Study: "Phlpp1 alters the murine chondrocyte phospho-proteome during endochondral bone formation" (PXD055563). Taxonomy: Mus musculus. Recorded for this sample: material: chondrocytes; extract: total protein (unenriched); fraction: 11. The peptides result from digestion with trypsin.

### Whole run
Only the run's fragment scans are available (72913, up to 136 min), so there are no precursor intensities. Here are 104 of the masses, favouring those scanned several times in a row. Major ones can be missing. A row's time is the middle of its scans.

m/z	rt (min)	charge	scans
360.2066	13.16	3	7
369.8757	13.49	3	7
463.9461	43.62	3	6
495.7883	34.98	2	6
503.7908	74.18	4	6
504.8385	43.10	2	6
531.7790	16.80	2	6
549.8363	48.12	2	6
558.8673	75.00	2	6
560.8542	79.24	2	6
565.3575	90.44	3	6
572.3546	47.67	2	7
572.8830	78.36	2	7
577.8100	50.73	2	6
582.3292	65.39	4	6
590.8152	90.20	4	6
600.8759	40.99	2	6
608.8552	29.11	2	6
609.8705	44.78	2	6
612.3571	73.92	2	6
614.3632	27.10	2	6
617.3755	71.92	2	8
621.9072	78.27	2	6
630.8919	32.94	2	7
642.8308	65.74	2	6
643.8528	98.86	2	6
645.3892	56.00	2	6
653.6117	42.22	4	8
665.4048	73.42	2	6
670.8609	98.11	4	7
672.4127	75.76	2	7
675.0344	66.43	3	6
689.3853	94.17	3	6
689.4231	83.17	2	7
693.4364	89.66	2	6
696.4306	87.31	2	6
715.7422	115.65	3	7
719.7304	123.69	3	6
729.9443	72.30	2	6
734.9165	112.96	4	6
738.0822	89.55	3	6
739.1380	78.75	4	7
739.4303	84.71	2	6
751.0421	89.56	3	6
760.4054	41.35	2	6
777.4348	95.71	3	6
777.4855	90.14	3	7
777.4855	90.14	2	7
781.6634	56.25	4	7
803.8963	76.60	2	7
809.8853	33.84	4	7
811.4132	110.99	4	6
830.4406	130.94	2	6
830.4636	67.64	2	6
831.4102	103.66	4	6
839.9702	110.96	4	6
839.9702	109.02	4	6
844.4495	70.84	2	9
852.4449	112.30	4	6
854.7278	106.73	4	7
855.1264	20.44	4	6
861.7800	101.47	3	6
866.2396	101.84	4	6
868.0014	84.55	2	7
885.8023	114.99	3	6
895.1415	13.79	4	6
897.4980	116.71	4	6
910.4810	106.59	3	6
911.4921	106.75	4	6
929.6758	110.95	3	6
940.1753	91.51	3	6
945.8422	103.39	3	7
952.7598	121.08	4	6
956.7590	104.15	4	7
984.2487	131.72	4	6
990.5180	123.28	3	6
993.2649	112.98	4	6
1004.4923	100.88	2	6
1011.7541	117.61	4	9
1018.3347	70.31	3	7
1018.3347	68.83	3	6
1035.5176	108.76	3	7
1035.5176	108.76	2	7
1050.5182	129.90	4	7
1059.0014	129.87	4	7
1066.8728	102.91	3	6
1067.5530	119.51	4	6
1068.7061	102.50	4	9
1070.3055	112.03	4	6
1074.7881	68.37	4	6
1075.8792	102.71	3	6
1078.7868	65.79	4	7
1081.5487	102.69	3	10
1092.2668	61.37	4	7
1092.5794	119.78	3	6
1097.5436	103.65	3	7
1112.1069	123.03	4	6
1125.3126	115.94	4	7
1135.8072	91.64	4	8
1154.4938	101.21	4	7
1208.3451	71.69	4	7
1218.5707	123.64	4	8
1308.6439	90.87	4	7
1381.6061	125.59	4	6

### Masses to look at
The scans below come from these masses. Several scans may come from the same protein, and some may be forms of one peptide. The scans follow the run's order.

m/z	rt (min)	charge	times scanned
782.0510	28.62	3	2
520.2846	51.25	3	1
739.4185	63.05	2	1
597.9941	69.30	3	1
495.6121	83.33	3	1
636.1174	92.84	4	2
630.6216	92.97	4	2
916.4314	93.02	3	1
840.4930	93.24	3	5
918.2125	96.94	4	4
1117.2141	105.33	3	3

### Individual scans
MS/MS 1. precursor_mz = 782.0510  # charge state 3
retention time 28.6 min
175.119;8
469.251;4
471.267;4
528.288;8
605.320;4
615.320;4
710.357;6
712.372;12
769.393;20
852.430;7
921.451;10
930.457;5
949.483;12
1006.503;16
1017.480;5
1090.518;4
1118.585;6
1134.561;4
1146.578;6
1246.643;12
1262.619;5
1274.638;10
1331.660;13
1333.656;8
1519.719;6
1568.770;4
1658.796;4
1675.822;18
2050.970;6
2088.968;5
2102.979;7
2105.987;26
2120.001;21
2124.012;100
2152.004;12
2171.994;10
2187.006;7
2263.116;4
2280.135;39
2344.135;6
Annotated peaks: 769.393 [y9], 1675.822 [y19-CH4SO], 1006.503 [y12-CH4SO], 1331.660 [b11], 712.372 [y8], 2152.004 [b21-H2O], 949.483 [y11-CH4SO], 1246.643 [a10], 1274.638 [b10], 528.288 [y6], 175.119 [y1], 1333.656 [y16-CH4SO], 852.430 [y10-CH4SO], 2344.135 [p], 1146.578 [b9], 1519.719 [y18-CH4SO], 1118.585 [a9], 930.457 [b6-NH3], 1262.619 [y15-CH4SO], 471.267 [y5], 1568.770 [b14-CH4SO], 605.320 [b3], 1134.561 [y13-CH4SO], 615.320 [y7]
Likeliest peptide: (tmtpro)-QGDRGEAGAQGPM(ox)GPSGPAGAR
Chance of being right: 90%
Source protein: Collagen alpha-1(II) chain (Col2a1, P28481)

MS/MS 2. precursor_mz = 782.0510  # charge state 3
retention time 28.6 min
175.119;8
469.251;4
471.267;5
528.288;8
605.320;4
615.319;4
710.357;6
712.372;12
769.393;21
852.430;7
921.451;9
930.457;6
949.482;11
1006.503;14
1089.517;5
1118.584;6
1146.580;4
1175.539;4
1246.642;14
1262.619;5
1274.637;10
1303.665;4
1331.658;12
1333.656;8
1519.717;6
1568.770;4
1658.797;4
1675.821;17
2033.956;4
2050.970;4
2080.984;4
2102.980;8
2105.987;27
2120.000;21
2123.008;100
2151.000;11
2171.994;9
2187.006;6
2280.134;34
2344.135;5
The same precursor as scan 1 and at about the same time. The peaks in common include that scan's b10, b11, y1, y5, y6, y7, y8 and y9.
Annotated peaks: 769.393 [y9], 1675.821 [y19-CH4SO], 1006.503 [y12-CH4SO], 1246.642 [a10], 1331.658 [b11], 712.372 [y8], 949.482 [y11-CH4SO], 1274.637 [b10], 175.119 [y1], 528.288 [y6], 1333.656 [y16-CH4SO], 852.430 [y10-CH4SO], 930.457 [b6-NH3], 1118.584 [a9], 1519.717 [y18-CH4SO], 1262.619 [y15-CH4SO], 471.267 [y5], 2344.135 [p], 605.320 [b3], 2080.984 [b20-H2O], 615.319 [y7], 1303.665 [a11], 1568.770 [b14-CH4SO], 1146.580 [b9]
Likeliest peptide: (tmtpro)-QGDRGEAGAQGPM(ox)GPSGPAGAR
Chance of being right: 90%
Source protein: Collagen alpha-1(II) chain (Col2a1, P28481)

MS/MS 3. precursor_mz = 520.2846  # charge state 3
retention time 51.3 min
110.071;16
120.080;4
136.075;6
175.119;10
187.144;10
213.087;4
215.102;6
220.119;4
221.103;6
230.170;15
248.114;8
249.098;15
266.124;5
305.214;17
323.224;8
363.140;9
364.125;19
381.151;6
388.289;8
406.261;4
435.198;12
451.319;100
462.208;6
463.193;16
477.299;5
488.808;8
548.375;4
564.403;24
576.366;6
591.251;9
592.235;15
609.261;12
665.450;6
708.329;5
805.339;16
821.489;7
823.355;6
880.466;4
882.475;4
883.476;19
Annotated peaks: 451.319 [y1], 564.403 [y2], 364.125 [b3-NH3], 305.214 [tag ion], 110.071 [immonium H], 463.193 [b4-NH3], 805.339 [b7-H2O], 249.098 [b2-NH3], 592.235 [b5-NH3], 609.261 [b5], 363.140 [b3-H2O], 591.251 [b5-H2O], 248.114 [b2-H2O], 381.151 [b3], 462.208 [b4-H2O], 215.102 [int(DV)], 665.450 [y3], 823.355 [b7], 266.124 [b2], 708.329 [b6]
Likeliest peptide: QHDVEVDATLK(tmtpro)
Chance of being right: 99%
Source protein: Collagen alpha-1(II) chain (Col2a1, P28481)

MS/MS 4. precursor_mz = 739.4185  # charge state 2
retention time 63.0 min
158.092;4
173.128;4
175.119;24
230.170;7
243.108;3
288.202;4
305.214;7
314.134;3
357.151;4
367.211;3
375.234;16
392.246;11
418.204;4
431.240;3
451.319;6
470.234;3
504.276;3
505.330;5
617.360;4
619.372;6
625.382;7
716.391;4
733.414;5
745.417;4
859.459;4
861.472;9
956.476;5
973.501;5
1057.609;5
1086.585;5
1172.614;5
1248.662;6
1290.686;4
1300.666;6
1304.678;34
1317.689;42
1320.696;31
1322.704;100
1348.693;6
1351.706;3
Annotated peaks: 175.119 [y1], 375.234 [y3], 392.246 [b1], 861.472 [b5], 305.214 [tag ion], 619.372 [b3], 733.414 [b4], 973.501 [y8], 1172.614 [b8-H2O], 1086.585 [y9], 956.476 [y8-NH3], 505.330 [b2], 357.151 [int(NNQ)], 745.417 [y6], 859.459 [y7], 716.391 [b4-NH3], 617.360 [y5], 158.092 [y1-NH3], 288.202 [y2], 504.276 [y4], 470.234 [int(LNNQ)]
Likeliest peptide: (tmtpro)-SLNNQIESIR
Chance of being right: 99%
Source protein: Collagen alpha-1(II) chain (Col2a1, P28481)

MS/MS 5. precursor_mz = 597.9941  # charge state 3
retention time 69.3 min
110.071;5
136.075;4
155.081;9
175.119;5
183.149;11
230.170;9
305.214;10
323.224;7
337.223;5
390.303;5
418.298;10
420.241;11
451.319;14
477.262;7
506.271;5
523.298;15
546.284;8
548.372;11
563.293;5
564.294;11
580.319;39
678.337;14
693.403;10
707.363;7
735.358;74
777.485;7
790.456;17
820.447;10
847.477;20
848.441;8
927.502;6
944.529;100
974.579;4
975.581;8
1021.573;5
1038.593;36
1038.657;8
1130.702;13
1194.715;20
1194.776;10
Annotated peaks: 944.529 [y10], 735.358 [b5], 580.319 [y6], 847.477 [y9], 790.456 [y8], 523.298 [y5], 678.337 [b4], 564.294 [b3], 420.241 [b1], 820.447 [a6], 305.214 [tag ion], 693.403 [y7], 155.081 [int(PG)], 546.284 [b3-H2O], 848.441 [b6], 477.262 [b2], 707.363 [a5], 506.271 [y5-NH3], 175.119 [y1], 563.293 [y6-NH3]
Likeliest peptide: (tmtpro)-DGSNGIPGPIGPPGPR
Chance of being right: 99%
Source protein: Collagen alpha-1(II) chain (Col2a1, P28481)

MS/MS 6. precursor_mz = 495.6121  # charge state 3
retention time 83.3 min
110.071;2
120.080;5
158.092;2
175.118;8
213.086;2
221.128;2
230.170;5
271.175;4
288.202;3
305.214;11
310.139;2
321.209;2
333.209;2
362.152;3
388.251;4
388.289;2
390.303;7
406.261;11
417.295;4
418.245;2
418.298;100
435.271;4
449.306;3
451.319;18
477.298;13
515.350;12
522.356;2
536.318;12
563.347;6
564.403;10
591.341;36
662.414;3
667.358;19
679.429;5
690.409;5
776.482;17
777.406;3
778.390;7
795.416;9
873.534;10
Annotated peaks: 591.341 [b3], 667.358 [y5], 477.298 [b2], 536.318 [y4], 406.261 [b1], 305.214 [tag ion], 795.416 [y6], 175.118 [y1], 778.390 [y6-NH3], 563.347 [a3], 690.409 [b4], 120.080 [immonium F], 435.271 [y3], 271.175 [y2-NH3], 777.406 [y6-H2O], 662.414 [a4], 288.202 [y2], 449.306 [a2], 418.245 [y3-NH3], 158.092 [y1-NH3]
Likeliest peptide: (tmtpro)-TANVQMTFLR
Chance of being right: 99%
Source protein: Collagen alpha-1(II) chain (Col2a1, P28481)

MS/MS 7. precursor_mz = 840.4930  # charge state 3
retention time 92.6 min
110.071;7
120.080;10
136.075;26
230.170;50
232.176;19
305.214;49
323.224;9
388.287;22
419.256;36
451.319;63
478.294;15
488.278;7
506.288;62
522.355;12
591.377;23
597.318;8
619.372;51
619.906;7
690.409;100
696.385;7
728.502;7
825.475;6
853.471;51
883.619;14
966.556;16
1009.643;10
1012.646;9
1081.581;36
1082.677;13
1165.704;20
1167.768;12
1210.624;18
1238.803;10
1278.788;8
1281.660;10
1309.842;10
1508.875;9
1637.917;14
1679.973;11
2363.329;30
Annotated peaks: 690.409 [b4], 451.319 [y1], 506.288 [b2], 619.372 [b3], 853.471 [b5], 305.214 [tag ion], 419.256 [b1], 1081.581 [b7], 136.075 [immonium Y], 591.377 [a3], 1210.624 [b8], 966.556 [b6], 478.294 [a2], 883.619 [y2], 1167.768 [y5], 1238.803 [y6], 1309.842 [y7], 1281.660 [b9], 488.278 [b2-H2O], 619.906 [y6^2+], 825.475 [a5]
Likeliest peptide: (tmtpro)-NSIAYLDEAAGNLK(tmtpro)K(tmtpro)
Chance of being right: 99%
Source protein: Collagen alpha-1(II) chain (Col2a1, P28481)

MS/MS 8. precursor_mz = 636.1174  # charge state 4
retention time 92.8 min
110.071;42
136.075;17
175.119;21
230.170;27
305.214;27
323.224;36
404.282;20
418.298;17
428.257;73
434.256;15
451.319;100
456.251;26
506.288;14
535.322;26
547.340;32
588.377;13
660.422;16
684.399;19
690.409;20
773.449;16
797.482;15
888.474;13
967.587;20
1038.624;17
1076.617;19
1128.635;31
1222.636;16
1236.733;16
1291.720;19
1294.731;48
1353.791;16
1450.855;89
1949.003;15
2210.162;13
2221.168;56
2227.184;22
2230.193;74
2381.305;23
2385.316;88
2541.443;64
Annotated peaks: 451.319 [y1], 2541.443 [p], 305.214 [tag ion], 690.409 [b4], 136.075 [immonium Y], 506.288 [b2]
Likeliest peptide: (tmtpro)-NSIAYLDEAAGNLK(tmtpro)K(tmtpro) with a sodium ion in place of a proton (+21.982 Da); the site is not settled
Chance of being right: 40%
Source protein: Collagen alpha-1(II) chain (Col2a1, P28481), if the peptide is right

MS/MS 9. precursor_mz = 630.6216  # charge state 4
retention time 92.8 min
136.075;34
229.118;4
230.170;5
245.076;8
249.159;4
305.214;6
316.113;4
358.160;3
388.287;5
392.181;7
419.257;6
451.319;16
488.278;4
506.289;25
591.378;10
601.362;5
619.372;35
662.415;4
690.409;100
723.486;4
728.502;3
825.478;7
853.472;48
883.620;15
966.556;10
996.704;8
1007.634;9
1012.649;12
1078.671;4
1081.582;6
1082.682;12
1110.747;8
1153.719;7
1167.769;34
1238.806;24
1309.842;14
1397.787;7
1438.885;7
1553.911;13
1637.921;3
Same neutral mass as scan 7, in a different charge state and at about the same time. The peaks in common include scan 7's b5, b6, b7, y1, y2, y5, y6 and y7.
Annotated peaks: 690.409 [b4], 853.472 [b5], 619.372 [b3], 136.075 [immonium Y], 1167.769 [y5], 506.289 [b2], 1238.806 [y6], 451.319 [y1], 883.620 [y2], 1309.842 [y7], 1553.911 [y9], 591.378 [a3], 966.556 [b6], 1110.747 [y4], 996.704 [y3], 245.076 [int(DE)], 392.181 [int(YLD)], 825.478 [a5], 1438.885 [y8], 1081.582 [b7], 419.257 [b1], 305.214 [tag ion], 601.362 [b3-H2O], 229.118 [int(LD)], 316.113 [int(DEA)], 662.415 [a4], 488.278 [b2-H2O], 358.160 [int(LDE)]
Likeliest peptide: (tmtpro)-NSIAYLDEAAGNLK(tmtpro)K(tmtpro)
Chance of being right: 99%
Source protein: Collagen alpha-1(II) chain (Col2a1, P28481)

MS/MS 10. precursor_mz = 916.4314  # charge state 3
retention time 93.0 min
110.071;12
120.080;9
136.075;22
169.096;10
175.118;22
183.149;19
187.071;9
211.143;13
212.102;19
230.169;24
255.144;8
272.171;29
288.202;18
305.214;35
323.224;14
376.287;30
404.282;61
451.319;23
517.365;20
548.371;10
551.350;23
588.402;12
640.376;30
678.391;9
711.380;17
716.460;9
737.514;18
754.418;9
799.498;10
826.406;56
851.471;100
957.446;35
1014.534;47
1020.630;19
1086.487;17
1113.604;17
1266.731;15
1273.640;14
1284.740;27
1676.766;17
Annotated peaks: 851.471 [y8], 404.282 [b1], 826.406 [b4], 1014.534 [y9], 305.214 [tag ion], 957.446 [b5], 640.376 [y6], 376.287 [a1], 272.171 [y2], 551.350 [b2], 175.118 [y1], 136.075 [immonium Y], 212.102 [int(PN)], 1113.604 [y10], 1086.487 [b6], 711.380 [b3], 1273.640 [y11], 169.096 [int(PA)], 754.418 [y7], 187.071 [int(GE)], 120.080 [immonium F], 255.144 [y2-NH3]
Likeliest peptide: (tmtpro)-VFC(cam)N(deam)METGETC(cam)VYPNPATVPR
Chance of being right: 99%
Source protein: Collagen alpha-1(II) chain (Col2a1, P28481)

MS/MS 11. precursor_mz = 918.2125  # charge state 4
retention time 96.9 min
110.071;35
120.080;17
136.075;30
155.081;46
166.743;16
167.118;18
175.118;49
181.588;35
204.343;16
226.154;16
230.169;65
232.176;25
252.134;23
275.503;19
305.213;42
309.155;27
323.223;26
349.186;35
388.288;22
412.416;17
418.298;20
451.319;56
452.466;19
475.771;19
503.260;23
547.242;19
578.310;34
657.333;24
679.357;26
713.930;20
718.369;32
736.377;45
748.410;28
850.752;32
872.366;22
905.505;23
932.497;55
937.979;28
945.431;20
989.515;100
Annotated peaks: 989.515 [b8], 932.497 [b7], 175.118 [y1], 736.377 [b5], 305.213 [tag ion], 349.186 [int(PGPP)], 578.310 [b3], 718.369 [b5-H2O], 748.410 [y7], 309.155 [int(GPPG)], 679.357 [b4], 252.134 [int(GPP)], 503.260 [int(PGPPGP)], 120.080 [immonium F]
Likeliest peptide: (tmtpro)-SGETGPVGPPGSPGPPGPPGPPGPGIDM(ox)SAFAGLGQR
Chance of being right: 60%
Source protein: Collagen alpha-1(II) chain (Col2a1, P28481), if the peptide is right

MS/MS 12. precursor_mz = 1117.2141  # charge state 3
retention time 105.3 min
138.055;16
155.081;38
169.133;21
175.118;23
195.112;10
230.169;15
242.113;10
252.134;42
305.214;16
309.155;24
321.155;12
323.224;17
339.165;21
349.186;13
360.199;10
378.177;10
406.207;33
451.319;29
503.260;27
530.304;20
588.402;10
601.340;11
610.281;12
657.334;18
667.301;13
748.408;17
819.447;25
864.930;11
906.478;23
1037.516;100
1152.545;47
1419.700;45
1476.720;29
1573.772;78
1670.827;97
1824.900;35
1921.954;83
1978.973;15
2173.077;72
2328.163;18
Annotated peaks: 1037.516 [y10], 1670.827 [y17], 1921.954 [y20], 1573.772 [y16], 2173.077 [y23], 1152.545 [y11], 1419.700 [y14], 252.134 [int(GPP)], 155.081 [int(GP)], 1824.900 [y19], 406.207 [int(PGPPG)], 1476.720 [y15], 503.260 [int(PGPPGP)], 819.447 [y8], 309.155 [int(GPPG)], 906.478 [y9], 175.118 [y1], 339.165 [int(PPGS)], 530.304 [y5], 748.408 [y7], 1978.973 [y21], 349.186 [int(PGPP)], 667.301 [b8-H2O], 610.281 [b7-H2O], 601.340 [y6], 195.112 [int(PP)], 242.113 [int(PGS)], 360.199 [y3]
Likeliest peptide: SGETGPVGPPGSPGPPGPPGPPGPGIDMSAFAGLGQR
Chance of being right: 90%
Source protein: Collagen alpha-1(II) chain (Col2a1, P28481)

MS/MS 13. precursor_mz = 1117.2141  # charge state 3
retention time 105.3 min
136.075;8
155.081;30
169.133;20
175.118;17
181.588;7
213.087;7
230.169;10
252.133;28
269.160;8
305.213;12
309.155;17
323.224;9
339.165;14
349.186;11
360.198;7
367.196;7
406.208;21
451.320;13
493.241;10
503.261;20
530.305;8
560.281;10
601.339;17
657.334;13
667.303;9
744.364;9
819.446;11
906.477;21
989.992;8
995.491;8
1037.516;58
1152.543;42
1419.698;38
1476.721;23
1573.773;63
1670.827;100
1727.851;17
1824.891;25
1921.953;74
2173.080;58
Same precursor as scan 12 and at about the same time. The peaks in common include that scan's y11, y14, y15, y16, y17, y19, y20 and y23.
Annotated peaks: 1670.827 [y17], 1921.953 [y20], 1573.773 [y16], 1037.516 [y10], 2173.080 [y23], 1152.543 [y11], 1419.698 [y14], 155.081 [int(GP)], 252.133 [int(GPP)], 1824.891 [y19], 1476.721 [y15], 906.477 [y9], 406.208 [int(PGPPG)], 503.261 [int(PGPPGP)], 1727.851 [y18], 175.118 [y1], 309.155 [int(GPPG)], 601.339 [y6], 339.165 [int(PPGS)], 819.446 [y8], 349.186 [int(PGPP)], 493.241 [int(PPGSPG)], 667.303 [b8-H2O], 989.992 [y21^2+], 530.305 [y5], 360.198 [y3]
Likeliest peptide: SGETGPVGPPGSPGPPGPPGPPGPGIDMSAFAGLGQR
Chance of being right: 90%
Source protein: Collagen alpha-1(II) chain (Col2a1, P28481)

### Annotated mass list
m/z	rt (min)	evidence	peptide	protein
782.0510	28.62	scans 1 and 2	(tmtpro)-QGDRGEAGAQGPM(ox)GPSGPAGAR	Col2a1
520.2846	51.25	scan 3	QHDVEVDATLK(tmtpro)	Col2a1
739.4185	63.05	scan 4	(tmtpro)-SLNNQIESIR	Col2a1
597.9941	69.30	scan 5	(tmtpro)-DGSNGIPGPIGPPGPR	Col2a1
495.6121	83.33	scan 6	(tmtpro)-TANVQMTFLR	Col2a1
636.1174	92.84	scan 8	(tmtpro)-NSIAYLDEAAGNLK(tmtpro)K(tmtpro), carrying a sodium ion in place of a proton (+21.982 Da) at an undetermined site (only a guess)	Col2a1, if the peptide is right
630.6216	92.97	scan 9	(tmtpro)-NSIAYLDEAAGNLK(tmtpro)K(tmtpro)	Col2a1
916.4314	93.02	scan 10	(tmtpro)-VFC(cam)N(deam)METGETC(cam)VYPNPATVPR	Col2a1
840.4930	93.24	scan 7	(tmtpro)-NSIAYLDEAAGNLK(tmtpro)K(tmtpro)	Col2a1
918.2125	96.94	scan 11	(tmtpro)-SGETGPVGPPGSPGPPGPPGPPGPGIDM(ox)SAFAGLGQR (uncertain)	Col2a1, if the peptide is right
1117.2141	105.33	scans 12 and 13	SGETGPVGPPGSPGPPGPPGPPGPGIDMSAFAGLGQR	Col2a1

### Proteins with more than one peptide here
- Scans 1, 2, 3, 4, 5, 6, 7, 9, 10, 12 and 13: 8 peptides of Collagen alpha-1(II) chain (Col2a1, P28481). These scans cover residues 1085-1106, 1175-1190, 1193-1229, 1250-1270, 1313-1333, 1370-1379 and 1395-1409 of its 1487 residues. Scans 8 and 11 may belong here too.